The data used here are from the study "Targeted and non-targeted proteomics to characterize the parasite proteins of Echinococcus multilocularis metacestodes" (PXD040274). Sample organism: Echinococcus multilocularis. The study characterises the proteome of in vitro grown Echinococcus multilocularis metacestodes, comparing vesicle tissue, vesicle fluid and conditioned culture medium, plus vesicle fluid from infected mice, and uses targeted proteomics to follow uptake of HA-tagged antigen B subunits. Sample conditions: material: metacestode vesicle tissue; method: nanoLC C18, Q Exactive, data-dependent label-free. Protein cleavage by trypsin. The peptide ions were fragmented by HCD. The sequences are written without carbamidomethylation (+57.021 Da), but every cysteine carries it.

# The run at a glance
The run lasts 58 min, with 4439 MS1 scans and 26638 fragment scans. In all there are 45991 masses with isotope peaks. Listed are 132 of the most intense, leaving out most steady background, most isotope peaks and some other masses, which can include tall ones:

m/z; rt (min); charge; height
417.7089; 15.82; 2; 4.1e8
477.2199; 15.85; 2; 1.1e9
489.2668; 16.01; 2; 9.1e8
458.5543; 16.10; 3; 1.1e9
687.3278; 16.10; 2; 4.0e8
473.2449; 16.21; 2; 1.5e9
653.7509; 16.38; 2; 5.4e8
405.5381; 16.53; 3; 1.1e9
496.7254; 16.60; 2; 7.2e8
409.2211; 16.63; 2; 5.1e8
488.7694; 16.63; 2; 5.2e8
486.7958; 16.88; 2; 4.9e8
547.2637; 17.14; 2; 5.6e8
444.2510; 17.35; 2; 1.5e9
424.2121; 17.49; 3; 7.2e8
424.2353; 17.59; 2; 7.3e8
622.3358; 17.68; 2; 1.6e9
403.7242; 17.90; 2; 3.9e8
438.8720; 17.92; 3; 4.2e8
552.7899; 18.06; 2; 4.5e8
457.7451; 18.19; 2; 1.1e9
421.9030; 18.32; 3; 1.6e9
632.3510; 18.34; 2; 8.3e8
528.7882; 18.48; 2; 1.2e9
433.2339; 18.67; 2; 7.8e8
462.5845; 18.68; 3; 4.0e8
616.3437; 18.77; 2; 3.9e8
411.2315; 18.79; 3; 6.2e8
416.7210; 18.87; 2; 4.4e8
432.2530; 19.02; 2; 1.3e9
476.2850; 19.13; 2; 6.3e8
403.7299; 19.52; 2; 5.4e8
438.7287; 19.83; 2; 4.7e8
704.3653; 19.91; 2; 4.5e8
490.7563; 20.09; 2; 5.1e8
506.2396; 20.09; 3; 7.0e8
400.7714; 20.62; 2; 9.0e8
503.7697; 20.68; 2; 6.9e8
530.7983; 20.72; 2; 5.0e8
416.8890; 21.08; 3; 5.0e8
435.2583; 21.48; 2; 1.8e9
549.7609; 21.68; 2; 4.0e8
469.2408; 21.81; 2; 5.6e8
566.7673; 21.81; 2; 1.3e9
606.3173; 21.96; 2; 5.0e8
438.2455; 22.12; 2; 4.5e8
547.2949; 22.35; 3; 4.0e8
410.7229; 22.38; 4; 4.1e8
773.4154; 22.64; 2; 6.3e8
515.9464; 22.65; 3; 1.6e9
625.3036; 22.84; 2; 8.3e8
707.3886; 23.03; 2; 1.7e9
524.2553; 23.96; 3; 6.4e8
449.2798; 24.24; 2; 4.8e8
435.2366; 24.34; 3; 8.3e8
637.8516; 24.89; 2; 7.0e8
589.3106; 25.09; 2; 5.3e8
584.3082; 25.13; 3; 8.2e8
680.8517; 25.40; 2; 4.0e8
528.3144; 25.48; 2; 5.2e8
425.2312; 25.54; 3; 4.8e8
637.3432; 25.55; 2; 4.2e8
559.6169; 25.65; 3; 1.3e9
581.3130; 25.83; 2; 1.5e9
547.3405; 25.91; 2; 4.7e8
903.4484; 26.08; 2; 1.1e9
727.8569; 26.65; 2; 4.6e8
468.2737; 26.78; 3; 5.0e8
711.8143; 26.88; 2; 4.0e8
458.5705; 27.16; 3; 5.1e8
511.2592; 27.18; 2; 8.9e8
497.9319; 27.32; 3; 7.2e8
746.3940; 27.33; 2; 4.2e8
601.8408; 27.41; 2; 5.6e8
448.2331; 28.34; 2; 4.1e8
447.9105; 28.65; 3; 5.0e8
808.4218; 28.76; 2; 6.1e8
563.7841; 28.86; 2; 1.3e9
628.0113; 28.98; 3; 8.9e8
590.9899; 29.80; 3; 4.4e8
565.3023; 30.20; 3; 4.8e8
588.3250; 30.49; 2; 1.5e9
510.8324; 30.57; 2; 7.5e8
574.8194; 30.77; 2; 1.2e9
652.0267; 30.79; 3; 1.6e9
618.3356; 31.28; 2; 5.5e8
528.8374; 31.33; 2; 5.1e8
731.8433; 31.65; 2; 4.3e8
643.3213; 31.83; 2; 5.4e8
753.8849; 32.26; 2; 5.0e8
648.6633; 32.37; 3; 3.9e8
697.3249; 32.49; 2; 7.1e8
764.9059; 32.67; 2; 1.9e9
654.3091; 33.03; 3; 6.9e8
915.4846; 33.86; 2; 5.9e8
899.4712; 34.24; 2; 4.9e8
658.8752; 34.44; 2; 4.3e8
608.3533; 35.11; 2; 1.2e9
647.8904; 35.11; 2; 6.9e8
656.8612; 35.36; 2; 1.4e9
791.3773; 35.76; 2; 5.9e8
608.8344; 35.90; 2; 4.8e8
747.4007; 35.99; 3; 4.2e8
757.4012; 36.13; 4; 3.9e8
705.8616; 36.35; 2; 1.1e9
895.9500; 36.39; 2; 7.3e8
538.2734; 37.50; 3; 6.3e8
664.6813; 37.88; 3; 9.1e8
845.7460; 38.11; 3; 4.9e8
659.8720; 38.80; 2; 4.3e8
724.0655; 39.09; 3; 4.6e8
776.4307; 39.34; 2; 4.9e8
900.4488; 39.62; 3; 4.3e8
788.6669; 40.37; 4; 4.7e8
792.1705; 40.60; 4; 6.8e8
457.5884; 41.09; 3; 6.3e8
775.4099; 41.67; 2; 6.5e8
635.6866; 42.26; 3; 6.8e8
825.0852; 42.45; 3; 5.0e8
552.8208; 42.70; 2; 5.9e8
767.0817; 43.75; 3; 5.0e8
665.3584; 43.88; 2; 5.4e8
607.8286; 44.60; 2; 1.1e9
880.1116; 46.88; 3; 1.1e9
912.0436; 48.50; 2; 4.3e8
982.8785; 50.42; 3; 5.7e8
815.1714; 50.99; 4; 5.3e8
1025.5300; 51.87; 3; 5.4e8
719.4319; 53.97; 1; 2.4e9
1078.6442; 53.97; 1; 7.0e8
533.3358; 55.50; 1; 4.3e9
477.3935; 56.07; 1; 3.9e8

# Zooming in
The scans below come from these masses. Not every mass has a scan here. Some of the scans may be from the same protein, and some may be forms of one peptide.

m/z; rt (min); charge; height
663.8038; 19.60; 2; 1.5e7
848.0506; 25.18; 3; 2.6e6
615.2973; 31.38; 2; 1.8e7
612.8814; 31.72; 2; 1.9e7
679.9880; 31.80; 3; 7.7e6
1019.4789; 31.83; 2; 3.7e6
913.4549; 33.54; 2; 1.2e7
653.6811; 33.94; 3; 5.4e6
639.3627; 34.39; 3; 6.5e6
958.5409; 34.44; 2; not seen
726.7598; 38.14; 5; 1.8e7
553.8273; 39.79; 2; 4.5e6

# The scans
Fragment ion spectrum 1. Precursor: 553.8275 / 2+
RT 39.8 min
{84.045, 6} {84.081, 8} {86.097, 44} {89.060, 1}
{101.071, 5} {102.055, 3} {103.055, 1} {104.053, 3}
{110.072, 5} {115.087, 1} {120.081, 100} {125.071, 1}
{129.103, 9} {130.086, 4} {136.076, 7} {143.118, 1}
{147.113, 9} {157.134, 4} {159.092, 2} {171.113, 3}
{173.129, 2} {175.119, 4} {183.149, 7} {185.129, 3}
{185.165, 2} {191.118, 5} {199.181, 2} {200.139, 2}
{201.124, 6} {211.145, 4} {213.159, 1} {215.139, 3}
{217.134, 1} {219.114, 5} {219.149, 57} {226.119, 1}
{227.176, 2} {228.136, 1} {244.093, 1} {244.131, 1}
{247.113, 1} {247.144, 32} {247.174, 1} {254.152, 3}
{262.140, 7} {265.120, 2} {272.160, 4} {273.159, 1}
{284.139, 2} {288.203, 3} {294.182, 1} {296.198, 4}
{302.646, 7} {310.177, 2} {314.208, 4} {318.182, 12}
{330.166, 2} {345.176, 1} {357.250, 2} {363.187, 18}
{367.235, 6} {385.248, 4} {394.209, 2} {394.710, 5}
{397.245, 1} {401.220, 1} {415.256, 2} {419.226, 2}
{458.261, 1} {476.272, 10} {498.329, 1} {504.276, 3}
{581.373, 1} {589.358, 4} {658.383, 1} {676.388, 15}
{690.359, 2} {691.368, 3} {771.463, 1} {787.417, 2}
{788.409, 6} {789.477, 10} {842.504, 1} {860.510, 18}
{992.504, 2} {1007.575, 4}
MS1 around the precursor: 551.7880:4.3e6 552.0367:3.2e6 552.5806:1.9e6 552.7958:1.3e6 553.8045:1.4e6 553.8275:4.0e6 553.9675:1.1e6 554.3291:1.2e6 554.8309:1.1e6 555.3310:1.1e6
Ions assigned:
  147.113 y(1)+ +K
  262.140 y(2)+ +D
  363.187 y(3)+ +T
  476.272 y(4)+ +L
  589.358 y(5)+ +L
  676.388 y(6)+ +S
  789.477 y(7)+ +L
  860.510 y(8)+ +A
  1007.575 y(9)+ +F
  247.144 b(2)+ +VF
  318.182 b(3)+ +A
  129.103 y(1)-H2O+
  130.086 y(1)-NH3+
  244.131 y(2)-H2O+
  345.176 y(3)-H2O+
  458.261 y(4)-H2O+
  658.383 y(6)-H2O+
  771.463 y(7)-H2O+
  842.504 y(8)-H2O+
  219.149 a(2)+
  157.134 int. AL-CO
  173.129 int. LS-CO
  185.129 int. AL
  191.118 int. FA-CO
  199.181 int. LL-CO
  201.124 int. LS
  215.139 int. LT
  219.114 int. FA
  227.176 int. LL
  254.152 int. ALS-H2O
  272.160 int. ALS
  296.198 int. LSL-H2O
  314.208 int. LSL
  330.166 int. LTD
  385.248 int. ALSL
  415.256 int. SLLT
  419.226 int. FALS
  84.081 imm. K-NH3
  86.097 imm. L/I
  120.081 imm. F
Match: VFALSLLTDK
Confidence: very high, 99%

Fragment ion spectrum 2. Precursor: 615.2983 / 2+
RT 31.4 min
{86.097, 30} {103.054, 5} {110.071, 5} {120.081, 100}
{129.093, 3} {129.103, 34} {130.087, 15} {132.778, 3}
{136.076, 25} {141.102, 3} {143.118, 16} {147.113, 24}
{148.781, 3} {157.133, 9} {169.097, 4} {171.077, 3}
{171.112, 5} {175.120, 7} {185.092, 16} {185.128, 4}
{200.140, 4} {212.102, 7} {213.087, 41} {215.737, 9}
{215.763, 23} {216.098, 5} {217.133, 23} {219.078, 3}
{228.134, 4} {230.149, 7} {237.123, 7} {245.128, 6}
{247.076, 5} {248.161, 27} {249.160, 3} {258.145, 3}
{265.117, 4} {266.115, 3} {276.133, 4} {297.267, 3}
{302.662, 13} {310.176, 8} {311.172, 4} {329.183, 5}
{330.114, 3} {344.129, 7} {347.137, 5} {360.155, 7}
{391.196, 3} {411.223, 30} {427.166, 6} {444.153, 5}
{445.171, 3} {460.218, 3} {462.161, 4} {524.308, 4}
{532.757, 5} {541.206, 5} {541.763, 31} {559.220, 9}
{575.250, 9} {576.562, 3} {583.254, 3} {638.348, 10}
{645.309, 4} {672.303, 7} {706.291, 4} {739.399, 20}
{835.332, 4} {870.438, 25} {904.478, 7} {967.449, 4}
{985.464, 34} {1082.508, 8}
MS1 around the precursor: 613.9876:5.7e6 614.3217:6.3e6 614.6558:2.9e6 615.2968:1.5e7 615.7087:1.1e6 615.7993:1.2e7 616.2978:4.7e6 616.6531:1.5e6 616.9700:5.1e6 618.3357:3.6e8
Ions assigned:
  147.113 y(1)+ +K
  248.161 y(2)+ +T
  411.223 y(3)+ +Y
  524.308 y(4)+ +I
  638.348 y(5)+ +N
  739.399 y(6)+ +T
  870.438 y(7)+ +M
  985.464 y(8)+ +D
  541.763 y(9)++ +P
  245.128 b(2)+ +FP
  360.155 b(3)+ +D
  706.291 b(6)+ +MTN
  129.103 y(1)-H2O+
  130.087 y(1)-NH3+
  230.149 y(2)-H2O+
  967.449 y(8)-H2O+
  532.757 y(9)-H2O++
  217.133 a(2)+
  185.092 int. PD-CO
  200.140 int. NI-CO
  213.087 int. PD
  216.098 int. TN
  219.078 int. DM-CO
  228.134 int. NI
  237.123 int. YT-CO
  247.076 int. DM
  265.117 int. YT
  311.172 int. TNI-H2O
  329.183 int. TNI
  344.129 int. PDM
  347.137 int. MTN
  391.196 int. NIY
  559.220 int. PDMTN
  672.303 int. PDMTNI
  86.097 imm. L/I
  120.081 imm. F
  136.076 imm. Y
Match: FPDMTNIYTK
Confidence: very high, 99%

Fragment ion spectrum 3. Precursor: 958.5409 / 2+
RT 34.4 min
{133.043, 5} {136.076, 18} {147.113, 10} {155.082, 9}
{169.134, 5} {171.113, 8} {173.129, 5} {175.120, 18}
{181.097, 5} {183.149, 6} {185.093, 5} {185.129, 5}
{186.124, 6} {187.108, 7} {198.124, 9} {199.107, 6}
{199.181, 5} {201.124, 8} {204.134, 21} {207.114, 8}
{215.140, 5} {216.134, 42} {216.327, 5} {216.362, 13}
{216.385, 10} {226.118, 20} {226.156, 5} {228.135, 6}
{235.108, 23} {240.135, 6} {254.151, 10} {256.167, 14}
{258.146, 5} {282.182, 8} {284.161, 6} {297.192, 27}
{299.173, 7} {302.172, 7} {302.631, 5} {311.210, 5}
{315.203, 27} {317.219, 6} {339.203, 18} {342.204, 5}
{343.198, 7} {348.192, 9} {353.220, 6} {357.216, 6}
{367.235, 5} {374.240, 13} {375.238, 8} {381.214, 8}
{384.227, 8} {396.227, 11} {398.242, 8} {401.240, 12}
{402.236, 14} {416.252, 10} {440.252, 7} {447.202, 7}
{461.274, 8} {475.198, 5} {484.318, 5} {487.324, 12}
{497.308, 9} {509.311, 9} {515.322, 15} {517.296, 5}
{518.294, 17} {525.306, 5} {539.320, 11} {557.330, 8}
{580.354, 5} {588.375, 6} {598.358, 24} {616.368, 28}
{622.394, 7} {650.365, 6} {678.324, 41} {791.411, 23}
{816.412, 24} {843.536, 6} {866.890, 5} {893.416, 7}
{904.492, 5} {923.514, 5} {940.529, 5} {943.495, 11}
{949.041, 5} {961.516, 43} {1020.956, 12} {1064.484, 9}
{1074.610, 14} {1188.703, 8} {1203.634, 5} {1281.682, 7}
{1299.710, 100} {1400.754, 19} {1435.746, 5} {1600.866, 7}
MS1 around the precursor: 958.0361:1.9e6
Ions assigned:
  147.113 y(1)+ +K
  204.134 y(2)+ +G
  317.219 y(3)+ +L
  374.240 y(4)+ +G
  461.274 y(5)+ +S
  518.294 y(6)+ +G
  678.324 y(7)+ +C
  791.411 y(8)+ +I
  904.492 y(9)+ +I
  961.516 y(10)+ +G
  1074.610 y(11)+ +I
  1299.710 y(13)+ +PQ
  650.365 y(13)++
  1400.754 y(14)+ +T
  1600.866 y(16)+ +SL
  216.134 b(2)+ +SK
  315.203 b(3)+ +V
  402.236 b(4)+ +S
  515.322 b(5)+ +L
  616.368 b(6)+ +T
  186.124 y(2)-H2O+
  187.108 y(2)-NH3+
  357.216 y(4)-NH3+
  943.495 y(10)-H2O+
  198.124 b(2)-H2O+
  199.107 b(2)-NH3+
  297.192 b(3)-H2O+
  384.227 b(4)-H2O+
  497.308 b(5)-H2O+
  598.358 b(6)-H2O+
  487.324 a(5)+
  588.375 a(6)+
  949.041 prec-H2O++
  171.113 int. IG
  173.129 int. SL-CO
  201.124 int. SL
  215.140 int. LT
  226.118 int. PQ
  228.135 int. GLG
  240.135 int. SGL-H2O
  258.146 int. SGL
  284.161 int. SLT-H2O
  299.173 int. QIG
  302.172 int. SLT
  339.203 int. PQI
  396.227 int. PQIG
  401.240 int. VSLT
  440.252 int. LTPQ
  509.311 int. PQIGI
  622.394 int. PQIGII
  133.043 imm. C(cam)
Match: SKVSLTPQIGIICGSGLGK isolated at M+1
Confidence: very high, 99%

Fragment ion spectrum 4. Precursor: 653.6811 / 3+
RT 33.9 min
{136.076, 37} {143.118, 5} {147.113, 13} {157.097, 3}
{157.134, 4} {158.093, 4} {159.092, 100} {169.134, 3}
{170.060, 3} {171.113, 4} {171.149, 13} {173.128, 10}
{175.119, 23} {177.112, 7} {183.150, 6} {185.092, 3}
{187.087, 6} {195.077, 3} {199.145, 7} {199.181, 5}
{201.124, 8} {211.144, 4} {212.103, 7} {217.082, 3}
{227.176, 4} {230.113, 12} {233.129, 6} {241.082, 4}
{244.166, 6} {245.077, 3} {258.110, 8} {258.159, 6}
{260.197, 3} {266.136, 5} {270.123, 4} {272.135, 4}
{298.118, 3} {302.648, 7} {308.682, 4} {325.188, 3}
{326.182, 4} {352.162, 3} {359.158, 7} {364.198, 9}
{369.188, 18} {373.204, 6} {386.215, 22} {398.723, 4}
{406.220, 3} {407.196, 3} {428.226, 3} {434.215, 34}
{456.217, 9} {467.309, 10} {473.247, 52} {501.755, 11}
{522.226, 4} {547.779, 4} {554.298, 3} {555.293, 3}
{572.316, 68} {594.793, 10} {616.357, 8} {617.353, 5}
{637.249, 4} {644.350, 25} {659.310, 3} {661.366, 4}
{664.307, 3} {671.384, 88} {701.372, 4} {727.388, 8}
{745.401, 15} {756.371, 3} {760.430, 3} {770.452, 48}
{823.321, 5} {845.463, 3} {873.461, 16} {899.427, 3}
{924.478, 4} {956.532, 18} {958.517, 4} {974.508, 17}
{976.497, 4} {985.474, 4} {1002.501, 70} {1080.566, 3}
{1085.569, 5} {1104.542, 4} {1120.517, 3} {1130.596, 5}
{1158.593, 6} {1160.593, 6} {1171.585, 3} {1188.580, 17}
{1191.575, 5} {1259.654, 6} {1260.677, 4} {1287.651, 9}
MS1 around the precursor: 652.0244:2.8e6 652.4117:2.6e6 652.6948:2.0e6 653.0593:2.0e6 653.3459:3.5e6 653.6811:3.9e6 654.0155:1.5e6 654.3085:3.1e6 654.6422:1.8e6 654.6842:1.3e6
Ions assigned:
  175.119 y(1)+ +R
  386.215 y(3)+ +PN
  473.247 y(4)+ +S
  572.316 y(5)+ +V
  671.384 y(6)+ +V
  770.452 y(7)+ +V
  956.532 y(8)+ +W
  1085.569 y(9)+ +E
  434.215 b(3)+ +RYN
  266.136 b(4)++ +P
  644.350 b(5)+ +L
  745.401 b(6)+ +T
  373.204 b(6)++
  873.461 b(7)+ +Q
  1002.501 b(8)+ +E
  501.755 b(8)++
  1188.580 b(9)+ +W
  594.793 b(9)++
  1287.651 b(10)+ +V
  158.093 y(1)-NH3+
  272.135 y(2)-NH3+
  369.188 y(3)-NH3+
  456.217 y(4)-NH3+
  555.293 y(5)-NH3+
  727.388 b(6)-H2O+
  364.198 b(6)-H2O++
  428.226 b(7)-H2O++
  985.474 b(8)-NH3+
  406.220 a(3)+
  616.357 a(5)+
  845.463 a(7)+
  974.508 a(8)+
  1259.654 a(10)+
  157.097 int. SP-CO
  171.149 int. VV-CO
  183.150 int. PL-CO
  185.092 int. SP
  199.145 int. VV
  211.144 int. PL
  212.103 int. NP
  230.113 int. TQ
  258.110 int. QE
  325.188 int. NPL
  359.158 int. TQE
  136.076 imm. Y
  159.092 imm. W
Match: RYNPLTQEWVVVSPNR isolated at M+1
Confidence: very high, 99%

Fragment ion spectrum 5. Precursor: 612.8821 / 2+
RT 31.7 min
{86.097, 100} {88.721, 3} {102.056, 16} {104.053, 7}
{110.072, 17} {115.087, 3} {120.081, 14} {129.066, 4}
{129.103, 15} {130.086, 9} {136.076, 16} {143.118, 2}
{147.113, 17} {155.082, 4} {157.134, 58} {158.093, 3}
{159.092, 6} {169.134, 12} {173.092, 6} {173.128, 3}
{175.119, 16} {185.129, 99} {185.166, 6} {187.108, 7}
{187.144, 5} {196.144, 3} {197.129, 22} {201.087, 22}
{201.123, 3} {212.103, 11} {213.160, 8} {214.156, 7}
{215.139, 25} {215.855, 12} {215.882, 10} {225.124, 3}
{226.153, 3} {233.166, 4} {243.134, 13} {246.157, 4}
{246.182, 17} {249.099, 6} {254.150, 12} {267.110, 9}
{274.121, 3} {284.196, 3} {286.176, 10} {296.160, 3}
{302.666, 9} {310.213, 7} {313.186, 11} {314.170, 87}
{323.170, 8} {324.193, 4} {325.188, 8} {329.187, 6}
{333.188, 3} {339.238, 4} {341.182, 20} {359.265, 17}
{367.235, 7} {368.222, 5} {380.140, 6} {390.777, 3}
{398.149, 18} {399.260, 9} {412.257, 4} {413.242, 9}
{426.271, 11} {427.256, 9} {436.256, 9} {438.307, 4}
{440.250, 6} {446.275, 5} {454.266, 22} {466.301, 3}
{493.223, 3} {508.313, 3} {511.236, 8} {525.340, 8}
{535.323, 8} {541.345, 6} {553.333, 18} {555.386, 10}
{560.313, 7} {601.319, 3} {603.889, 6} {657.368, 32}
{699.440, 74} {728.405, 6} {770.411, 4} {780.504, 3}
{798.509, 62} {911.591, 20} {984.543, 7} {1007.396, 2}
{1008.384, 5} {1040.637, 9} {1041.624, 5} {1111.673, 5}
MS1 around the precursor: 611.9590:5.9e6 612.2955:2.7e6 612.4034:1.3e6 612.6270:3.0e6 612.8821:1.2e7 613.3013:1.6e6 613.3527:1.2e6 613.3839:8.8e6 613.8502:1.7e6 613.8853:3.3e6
Ions assigned:
  147.113 y(1)+ +K
  246.182 y(2)+ +V
  359.265 y(3)+ +I
  555.386 y(5)+ +PV
  699.440 y(7)+ +SG
  798.509 y(8)+ +V
  911.591 y(9)+ +I
  1040.637 y(10)+ +E
  1111.673 y(11)+ +A
  185.129 b(2)+ +LA
  314.170 b(3)+ +E
  427.256 b(4)+ +I
  129.103 y(1)-H2O+
  130.086 y(1)-NH3+
  780.504 y(8)-H2O+
  296.160 b(3)-H2O+
  508.313 b(5)-H2O+
  157.134 a(2)+
  286.176 a(3)+
  399.260 a(4)+
  155.082 int. GP
  169.134 int. PV-CO
  173.092 int. AE-CO
  185.166 int. IV-CO
  187.108 int. VS
  197.129 int. PV
  201.087 int. AE
  213.160 int. IV
  215.139 int. EI-CO
  225.124 int. EI-H2O
  243.134 int. EI
  254.150 int. GPV
  310.213 int. PVI
  341.182 int. VSGP
  367.235 int. GPVI
  413.242 int. AEIV
  86.097 imm. L/I
  102.056 imm. E
Match: LAEIVSGPVIVK
Confidence: very high, 99%

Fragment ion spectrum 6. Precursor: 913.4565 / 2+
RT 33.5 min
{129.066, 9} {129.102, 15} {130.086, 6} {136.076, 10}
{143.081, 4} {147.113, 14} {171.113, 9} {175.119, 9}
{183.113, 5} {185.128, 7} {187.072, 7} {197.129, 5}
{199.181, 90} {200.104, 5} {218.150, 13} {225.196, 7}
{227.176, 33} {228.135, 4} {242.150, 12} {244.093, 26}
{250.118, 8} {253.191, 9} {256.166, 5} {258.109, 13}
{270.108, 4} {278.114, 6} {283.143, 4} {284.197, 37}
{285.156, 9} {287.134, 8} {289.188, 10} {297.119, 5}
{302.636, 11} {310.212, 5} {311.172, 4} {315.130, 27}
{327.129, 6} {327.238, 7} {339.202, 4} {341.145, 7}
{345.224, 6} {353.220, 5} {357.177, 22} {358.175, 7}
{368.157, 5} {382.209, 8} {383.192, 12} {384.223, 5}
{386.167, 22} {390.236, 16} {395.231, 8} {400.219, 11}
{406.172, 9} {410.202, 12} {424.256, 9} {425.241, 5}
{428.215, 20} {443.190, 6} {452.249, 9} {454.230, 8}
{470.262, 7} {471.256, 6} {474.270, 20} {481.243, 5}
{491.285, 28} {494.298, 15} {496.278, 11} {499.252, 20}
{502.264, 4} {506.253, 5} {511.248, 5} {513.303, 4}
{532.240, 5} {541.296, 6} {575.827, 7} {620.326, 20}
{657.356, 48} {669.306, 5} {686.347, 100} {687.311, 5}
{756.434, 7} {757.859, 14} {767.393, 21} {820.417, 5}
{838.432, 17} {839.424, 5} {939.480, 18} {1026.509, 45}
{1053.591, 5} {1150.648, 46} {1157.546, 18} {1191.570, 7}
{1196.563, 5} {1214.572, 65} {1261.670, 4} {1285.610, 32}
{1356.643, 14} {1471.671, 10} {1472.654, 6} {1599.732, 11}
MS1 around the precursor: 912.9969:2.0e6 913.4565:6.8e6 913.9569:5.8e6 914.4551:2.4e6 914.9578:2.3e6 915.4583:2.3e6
Ions assigned:
  147.113 y(1)+ +K
  218.150 y(2)+ +A
  289.188 y(3)+ +A
  390.236 y(4)+ +T
  491.285 y(5)+ +T
  620.326 y(6)+ +E
  767.393 y(7)+ +F
  838.432 y(8)+ +A
  939.480 y(9)+ +T
  1026.509 y(10)+ +S
  1157.546 y(11)+ +M
  1214.572 y(12)+ +G
  1285.610 y(13)+ +A
  1356.643 y(14)+ +A
  1471.671 y(15)+ +D
  1599.732 y(17)+ +GA
  227.176 b(2)+ +LI
  284.197 b(3)+ +G
  470.262 b(5)+ +AD
  541.296 b(6)+ +A
  129.102 y(1)-H2O+
  130.086 y(1)-NH3+
  820.417 y(8)-H2O+
  1196.563 y(12)-H2O+
  452.249 b(5)-H2O+
  199.181 a(2)+
  513.303 a(6)+
  129.066 int. GA
  143.081 int. AA
  171.113 int. IG
  187.072 int. AD
  200.104 int. AAG
  242.150 int. IGA
  244.093 int. GAD
  258.109 int. ADA
  315.130 int. GADA
  357.177 int. IGAD
Match: LIGADAAGMSTAFETTAAK
Confidence: very high, 99%

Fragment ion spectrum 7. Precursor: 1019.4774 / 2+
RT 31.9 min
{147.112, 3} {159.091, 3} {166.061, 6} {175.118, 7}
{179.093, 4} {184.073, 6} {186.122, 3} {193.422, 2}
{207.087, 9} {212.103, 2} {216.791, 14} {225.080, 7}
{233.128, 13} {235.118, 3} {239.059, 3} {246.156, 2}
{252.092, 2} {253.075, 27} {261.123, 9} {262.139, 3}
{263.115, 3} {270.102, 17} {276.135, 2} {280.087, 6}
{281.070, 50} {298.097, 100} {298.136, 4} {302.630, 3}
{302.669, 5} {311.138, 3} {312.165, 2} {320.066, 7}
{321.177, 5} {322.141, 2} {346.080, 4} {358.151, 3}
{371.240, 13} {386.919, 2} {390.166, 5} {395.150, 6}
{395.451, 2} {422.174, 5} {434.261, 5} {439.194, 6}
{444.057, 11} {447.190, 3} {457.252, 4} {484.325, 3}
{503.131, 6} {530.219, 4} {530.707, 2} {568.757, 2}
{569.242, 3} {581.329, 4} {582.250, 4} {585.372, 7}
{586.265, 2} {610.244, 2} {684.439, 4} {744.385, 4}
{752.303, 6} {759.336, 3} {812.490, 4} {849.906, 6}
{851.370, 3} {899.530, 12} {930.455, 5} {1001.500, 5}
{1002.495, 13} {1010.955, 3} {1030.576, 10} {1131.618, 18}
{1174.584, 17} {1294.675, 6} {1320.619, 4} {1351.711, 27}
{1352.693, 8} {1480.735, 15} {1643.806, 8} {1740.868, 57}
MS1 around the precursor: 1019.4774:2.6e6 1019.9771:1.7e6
Ions assigned:
  175.118 y(1)+ +R
  371.240 y(3)+ +PV
  484.325 y(4)+ +L
  585.372 y(5)+ +T
  684.439 y(6)+ +V
  812.490 y(7)+ +Q
  899.530 y(8)+ +S
  1030.576 y(9)+ +M
  1131.618 y(10)+ +T
  1294.675 y(11)+ +Y
  1351.711 y(12)+ +G
  1480.735 y(13)+ +E
  1643.806 y(14)+ +Y
  1740.868 y(15)+ +P
  298.097 b(2)+ +CH
  395.150 b(3)+ +P
  930.455 y(16)-H2O++
  280.087 b(2)-H2O+
  270.102 a(2)+
  1010.955 prec-NH3++
  233.128 int. PY-CO
  235.118 int. HP
  261.123 int. PY
  322.141 int. GYT
  390.166 int. PYE
  447.190 int. PYEG
Match: CHPYEGYTMSQVTLPVR
Confidence: very high, 99%

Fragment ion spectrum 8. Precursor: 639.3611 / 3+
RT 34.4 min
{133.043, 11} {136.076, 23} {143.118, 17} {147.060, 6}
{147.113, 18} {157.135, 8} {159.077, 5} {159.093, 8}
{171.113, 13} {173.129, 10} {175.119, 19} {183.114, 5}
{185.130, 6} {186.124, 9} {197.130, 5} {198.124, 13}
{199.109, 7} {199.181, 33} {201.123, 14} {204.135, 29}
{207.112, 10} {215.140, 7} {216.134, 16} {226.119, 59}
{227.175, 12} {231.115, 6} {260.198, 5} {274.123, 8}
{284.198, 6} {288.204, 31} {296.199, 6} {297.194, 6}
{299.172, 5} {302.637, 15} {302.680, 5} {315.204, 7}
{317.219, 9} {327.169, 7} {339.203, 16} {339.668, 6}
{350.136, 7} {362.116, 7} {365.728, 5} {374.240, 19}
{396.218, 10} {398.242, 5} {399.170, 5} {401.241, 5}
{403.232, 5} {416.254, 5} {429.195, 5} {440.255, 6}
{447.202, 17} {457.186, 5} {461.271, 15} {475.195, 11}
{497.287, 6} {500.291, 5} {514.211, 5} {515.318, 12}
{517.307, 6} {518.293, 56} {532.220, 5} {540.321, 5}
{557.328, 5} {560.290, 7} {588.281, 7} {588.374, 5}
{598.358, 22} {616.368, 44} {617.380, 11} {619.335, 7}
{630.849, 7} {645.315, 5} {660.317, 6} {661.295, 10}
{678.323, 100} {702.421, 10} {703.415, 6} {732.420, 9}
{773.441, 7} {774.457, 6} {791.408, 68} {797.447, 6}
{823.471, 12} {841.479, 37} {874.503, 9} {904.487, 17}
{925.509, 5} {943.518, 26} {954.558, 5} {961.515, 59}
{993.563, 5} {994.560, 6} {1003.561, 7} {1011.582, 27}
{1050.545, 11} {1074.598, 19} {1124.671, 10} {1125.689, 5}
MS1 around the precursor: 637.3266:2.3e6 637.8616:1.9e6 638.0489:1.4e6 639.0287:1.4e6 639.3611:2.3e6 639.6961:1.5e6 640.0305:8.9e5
Ions assigned:
  147.113 y(1)+ +K
  204.135 y(2)+ +G
  317.219 y(3)+ +L
  374.240 y(4)+ +G
  461.271 y(5)+ +S
  518.293 y(6)+ +G
  678.323 y(7)+ +C
  339.668 y(7)++
  791.408 y(8)+ +I
  904.487 y(9)+ +I
  961.515 y(10)+ +G
  1074.598 y(11)+ +I
  216.134 b(2)+ +SK
  315.204 b(3)+ +V
  515.318 b(5)+ +SL
  616.368 b(6)+ +T
  841.479 b(8)+ +PQ
  954.558 b(9)+ +I
  1011.582 b(10)+ +G
  1124.671 b(11)+ +I
  186.124 y(2)-H2O+
  660.317 y(7)-H2O+
  661.295 y(7)-NH3+
  198.124 b(2)-H2O+
  199.109 b(2)-NH3+
  297.194 b(3)-H2O+
  598.358 b(6)-H2O+
  823.471 b(8)-H2O+
  994.560 b(10)-NH3+
  497.287 b(10)-H2O++
  588.374 a(6)+
  143.118 int. IG-CO
  171.113 int. IG
  173.129 int. SL-CO
  183.114 int. SL-H2O
  197.130 int. LT-H2O
  199.181 int. II-CO
  201.123 int. SL
  215.140 int. LT
  226.119 int. PQ
  227.175 int. II
  274.123 int. IC
  284.198 int. IGI
  299.172 int. QIG
  327.169 int. TPQ
  339.203 int. PQI
  362.116 int. CGSG
  401.241 int. VSLT
  133.043 imm. C(cam)
Match: SKVSLTPQIGIICGSGLGK isolated at M+1
Confidence: very high, 99%

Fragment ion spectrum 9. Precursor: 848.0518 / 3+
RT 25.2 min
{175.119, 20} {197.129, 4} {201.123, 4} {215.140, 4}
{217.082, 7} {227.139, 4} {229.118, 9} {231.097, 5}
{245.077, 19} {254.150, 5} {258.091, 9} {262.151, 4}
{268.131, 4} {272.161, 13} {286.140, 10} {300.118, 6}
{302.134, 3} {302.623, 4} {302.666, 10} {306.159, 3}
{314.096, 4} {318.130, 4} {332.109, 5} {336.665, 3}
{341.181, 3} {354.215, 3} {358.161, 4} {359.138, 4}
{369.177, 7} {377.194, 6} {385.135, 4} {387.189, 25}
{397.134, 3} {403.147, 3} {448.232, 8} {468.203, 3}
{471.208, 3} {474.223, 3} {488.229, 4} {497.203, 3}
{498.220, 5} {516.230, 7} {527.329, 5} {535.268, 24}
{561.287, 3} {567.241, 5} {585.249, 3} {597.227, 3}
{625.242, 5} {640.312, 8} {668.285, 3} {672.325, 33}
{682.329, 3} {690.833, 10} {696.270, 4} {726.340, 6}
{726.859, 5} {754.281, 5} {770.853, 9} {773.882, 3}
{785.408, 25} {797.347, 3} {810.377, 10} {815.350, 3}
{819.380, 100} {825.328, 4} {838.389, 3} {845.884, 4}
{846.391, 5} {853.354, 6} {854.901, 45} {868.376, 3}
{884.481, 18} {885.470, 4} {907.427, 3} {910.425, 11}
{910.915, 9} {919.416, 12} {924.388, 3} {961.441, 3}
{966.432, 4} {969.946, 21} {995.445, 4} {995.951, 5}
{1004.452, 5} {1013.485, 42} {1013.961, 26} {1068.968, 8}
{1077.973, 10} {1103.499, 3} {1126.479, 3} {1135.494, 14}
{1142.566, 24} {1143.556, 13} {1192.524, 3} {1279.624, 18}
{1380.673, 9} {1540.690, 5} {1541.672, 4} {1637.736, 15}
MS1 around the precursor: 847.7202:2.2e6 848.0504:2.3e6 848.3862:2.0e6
Ions assigned:
  175.119 y(1)+ +R
  306.159 y(2)+ +M
  377.194 y(3)+ +A
  448.232 y(4)+ +A
  535.268 y(5)+ +S
  672.325 y(6)+ +H
  336.665 y(6)++
  785.408 y(7)+ +L
  884.481 y(8)+ +V
  1142.566 y(10)+ +EE
  1279.624 y(11)+ +H
  640.312 y(11)++
  1380.673 y(12)+ +T
  690.833 y(12)++
  1540.690 y(13)+ +C
  770.853 y(13)++
  1637.736 y(14)+ +P
  819.380 y(14)++
  854.901 y(15)++ +A
  919.416 y(16)++ +E
  969.946 y(17)++ +T
  1077.973 y(19)++ +ES
  1135.494 y(20)++ +D
  272.161 b(3)+ +TGL
  387.189 b(4)+ +D
  516.230 b(5)+ +E
  682.329 y(12)-NH3++
  810.377 y(14)-H2O++
  845.884 y(15)-H2O++
  846.391 y(15)-NH3++
  910.425 y(16)-H2O++
  910.915 y(16)-NH3++
  961.441 y(17)-NH3++
  1004.452 y(18)-H2O++
  1068.968 y(19)-H2O++
  1126.479 y(20)-H2O++
  254.150 b(3)-H2O+
  369.177 b(4)-H2O+
  498.220 b(5)-H2O+
  585.249 b(6)-H2O+
  815.350 b(8)-H2O+
  201.123 int. LD-CO
  217.082 int. ES
  229.118 int. LD
  231.097 int. TE
  245.077 int. DE
  258.091 int. PC
  286.140 int. GLD
  300.118 int. EST-H2O
  302.134 int. TEA
  314.096 int. DES-H2O
  318.130 int. EST
  332.109 int. DES
  358.161 int. LDE
  359.138 int. PCT
  625.242 int. PCTHE
  754.281 int. PCTHEE
Match: TGLDESTEAPCTHEEVLHSAAMR isolated at M+1
Confidence: very high, 99%

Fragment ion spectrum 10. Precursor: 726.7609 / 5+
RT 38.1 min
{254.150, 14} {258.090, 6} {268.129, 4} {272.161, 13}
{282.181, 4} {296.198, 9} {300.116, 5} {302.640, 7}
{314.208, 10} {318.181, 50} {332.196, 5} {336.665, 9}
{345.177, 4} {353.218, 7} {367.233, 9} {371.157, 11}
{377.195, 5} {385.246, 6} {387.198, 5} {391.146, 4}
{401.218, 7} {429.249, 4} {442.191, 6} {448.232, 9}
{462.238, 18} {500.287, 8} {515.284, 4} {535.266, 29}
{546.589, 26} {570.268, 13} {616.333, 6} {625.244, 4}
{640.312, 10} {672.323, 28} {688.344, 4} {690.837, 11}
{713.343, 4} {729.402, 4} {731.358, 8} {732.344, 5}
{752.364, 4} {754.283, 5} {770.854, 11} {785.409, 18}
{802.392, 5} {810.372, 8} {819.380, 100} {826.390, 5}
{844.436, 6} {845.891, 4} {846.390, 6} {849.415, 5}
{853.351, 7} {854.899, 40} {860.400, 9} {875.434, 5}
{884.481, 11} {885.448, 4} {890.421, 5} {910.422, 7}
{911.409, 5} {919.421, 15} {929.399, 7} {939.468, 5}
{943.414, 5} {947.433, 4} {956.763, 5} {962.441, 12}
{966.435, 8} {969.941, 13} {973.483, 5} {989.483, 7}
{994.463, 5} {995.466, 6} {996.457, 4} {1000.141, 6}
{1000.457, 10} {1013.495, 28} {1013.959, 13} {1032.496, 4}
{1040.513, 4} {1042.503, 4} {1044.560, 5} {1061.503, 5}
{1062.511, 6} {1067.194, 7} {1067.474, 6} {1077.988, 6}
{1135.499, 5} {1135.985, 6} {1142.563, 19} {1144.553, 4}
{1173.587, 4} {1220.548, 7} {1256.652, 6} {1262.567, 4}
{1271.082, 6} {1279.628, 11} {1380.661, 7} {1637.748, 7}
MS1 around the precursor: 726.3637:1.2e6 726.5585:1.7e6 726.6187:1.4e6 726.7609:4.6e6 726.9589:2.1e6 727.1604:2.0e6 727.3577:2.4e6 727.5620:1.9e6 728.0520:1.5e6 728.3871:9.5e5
Ions assigned:
  377.195 y(3)+ +AMR
  448.232 y(4)+ +A
  535.266 y(5)+ +S
  672.323 y(6)+ +H
  336.665 y(6)++
  785.409 y(7)+ +L
  884.481 y(8)+ +V
  1142.563 y(10)+ +EE
  1279.628 y(11)+ +H
  640.312 y(11)++
  1380.661 y(12)+ +T
  690.837 y(12)++
  770.854 y(13)++ +C
  1637.748 y(14)+ +P
  819.380 y(14)++
  546.589 y(14)+++
  854.899 y(15)++ +A
  570.268 y(15)+++
  919.421 y(16)++ +E
  969.941 y(17)++ +T
  1077.988 y(19)++ +ES
  1135.499 y(20)++ +D
  1220.548 y(22)++ +GL
  1271.082 y(23)++ +T
  890.421 y(24)+++ +K
  962.441 y(26)+++ +TD
  1000.141 y(27)+++ +L
  318.181 b(3)+ +VFA
  810.372 y(14)-H2O++
  845.891 y(15)-H2O++
  846.390 y(15)-NH3++
  910.422 y(16)-H2O++
  1262.567 y(23)-NH3++
  500.287 b(5)-H2O+
  729.402 b(14)-NH3++
  254.150 int. ALS-H2O
  258.090 int. PC
  272.161 int. ALS
  296.198 int. LSL-H2O
  314.208 int. LSL
  332.196 int. FAL
  345.177 int. TDK
  385.246 int. ALSL
  625.244 int. PCTHE
  754.283 int. PCTHEE
Match: VFALSLLTDKTGLDESTEAPCTHEEVLHSAAMR isolated at M+1
Confidence: very high, 99%

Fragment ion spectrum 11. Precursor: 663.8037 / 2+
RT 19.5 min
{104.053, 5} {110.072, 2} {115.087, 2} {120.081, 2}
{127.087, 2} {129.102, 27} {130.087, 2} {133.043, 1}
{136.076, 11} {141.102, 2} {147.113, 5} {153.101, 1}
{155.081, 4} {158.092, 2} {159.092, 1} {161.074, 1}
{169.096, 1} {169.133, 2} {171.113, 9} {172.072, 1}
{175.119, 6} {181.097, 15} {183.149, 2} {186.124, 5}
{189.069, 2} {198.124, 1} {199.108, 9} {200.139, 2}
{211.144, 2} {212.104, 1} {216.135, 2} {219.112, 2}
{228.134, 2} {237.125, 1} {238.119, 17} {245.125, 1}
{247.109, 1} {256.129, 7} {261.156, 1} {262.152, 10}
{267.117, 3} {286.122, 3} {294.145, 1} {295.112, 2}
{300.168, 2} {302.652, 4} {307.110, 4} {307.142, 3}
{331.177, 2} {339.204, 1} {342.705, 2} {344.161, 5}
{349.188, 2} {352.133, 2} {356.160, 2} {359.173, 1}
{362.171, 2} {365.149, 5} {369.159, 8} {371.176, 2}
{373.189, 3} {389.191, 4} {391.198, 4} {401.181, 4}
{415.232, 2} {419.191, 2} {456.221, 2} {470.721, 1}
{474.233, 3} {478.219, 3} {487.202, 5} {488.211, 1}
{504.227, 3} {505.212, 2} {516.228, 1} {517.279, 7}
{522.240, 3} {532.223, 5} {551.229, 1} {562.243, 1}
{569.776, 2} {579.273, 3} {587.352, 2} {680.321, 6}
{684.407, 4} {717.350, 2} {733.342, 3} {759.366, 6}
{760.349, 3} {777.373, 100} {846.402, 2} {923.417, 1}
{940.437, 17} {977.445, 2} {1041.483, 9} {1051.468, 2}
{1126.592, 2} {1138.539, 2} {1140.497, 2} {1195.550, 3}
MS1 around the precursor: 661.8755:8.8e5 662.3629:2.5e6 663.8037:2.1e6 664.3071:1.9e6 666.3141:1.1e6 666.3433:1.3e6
Ions assigned:
  175.119 y(1)+ +R
  262.152 y(2)+ +S
  391.198 y(3)+ +E
  478.219 y(4)+ +S
  579.273 y(5)+ +T
  680.321 y(6)+ +T
  777.373 y(7)+ +P
  389.191 y(7)++
  940.437 y(8)+ +Y
  470.721 y(8)++
  1041.483 y(9)+ +T
  1138.539 y(10)+ +P
  569.776 y(10)++
  1195.550 y(11)+ +G
  189.069 b(2)+ +MG
  286.122 b(3)+ +P
  158.092 y(1)-NH3+
  245.125 y(2)-NH3+
  562.243 y(5)-NH3+
  759.366 y(7)-H2O+
  760.349 y(7)-NH3+
  923.417 y(8)-NH3+
  369.159 b(4)-H2O+
  532.223 b(5)-H2O+
  161.074 a(2)+
  127.087 int. GP-CO
  155.081 int. GP
  171.113 int. PT-CO
  181.097 int. PT-H2O
  199.108 int. PT
  238.119 int. GPT-H2O
  256.129 int. GPT
  344.161 int. PTY-H2O
  362.171 int. PTY
  419.191 int. GPTY
  516.228 int. PTTSE
  104.053 imm. M
  136.076 imm. Y
Match: MGPTYPTTSESR
Confidence: very high, 99%

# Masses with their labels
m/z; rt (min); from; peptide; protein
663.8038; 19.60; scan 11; MGPTYPTTSESR; Purine nucleoside phosphorylase (A0A068Y2G1)
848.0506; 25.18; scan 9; TGLDESTEAPCTHEEVLHSAAMR isolated at M+1; Purine nucleoside phosphorylase (A0A068Y2G1)
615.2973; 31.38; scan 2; FPDMTNIYTK; Purine nucleoside phosphorylase (A0A068Y2G1)
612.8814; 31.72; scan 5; LAEIVSGPVIVK; Purine nucleoside phosphorylase (A0A068Y2G1)
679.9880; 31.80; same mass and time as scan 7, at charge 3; CHPYEGYTMSQVTLPVR; Purine nucleoside phosphorylase (A0A068Y2G1)
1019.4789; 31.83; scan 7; CHPYEGYTMSQVTLPVR; Purine nucleoside phosphorylase (A0A068Y2G1)
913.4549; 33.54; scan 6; LIGADAAGMSTAFETTAAK; Purine nucleoside phosphorylase (A0A068Y2G1)
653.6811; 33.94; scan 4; RYNPLTQEWVVVSPNR isolated at M+1; Galactose-1-phosphate uridylyltransferase (A0A068Y818)
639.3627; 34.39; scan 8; SKVSLTPQIGIICGSGLGK isolated at M+1; Purine nucleoside phosphorylase (A0A068Y2G1)
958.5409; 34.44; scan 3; SKVSLTPQIGIICGSGLGK isolated at M+1; Purine nucleoside phosphorylase (A0A068Y2G1)
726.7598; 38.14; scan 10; VFALSLLTDKTGLDESTEAPCTHEEVLHSAAMR isolated at M+1; Purine nucleoside phosphorylase (A0A068Y2G1)
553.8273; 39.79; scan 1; VFALSLLTDK; Purine nucleoside phosphorylase (A0A068Y2G1)

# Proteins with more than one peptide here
- Scans 1, 2, 3, 5, 6, 7, 8, 9, 10 and 11: 9 peptides of Purine nucleoside phosphorylase (A0A068Y2G1). These scans cover residues 16-46, 82-98, 156-165, 193-204, 208-226 and 232-264 of its 291 residues.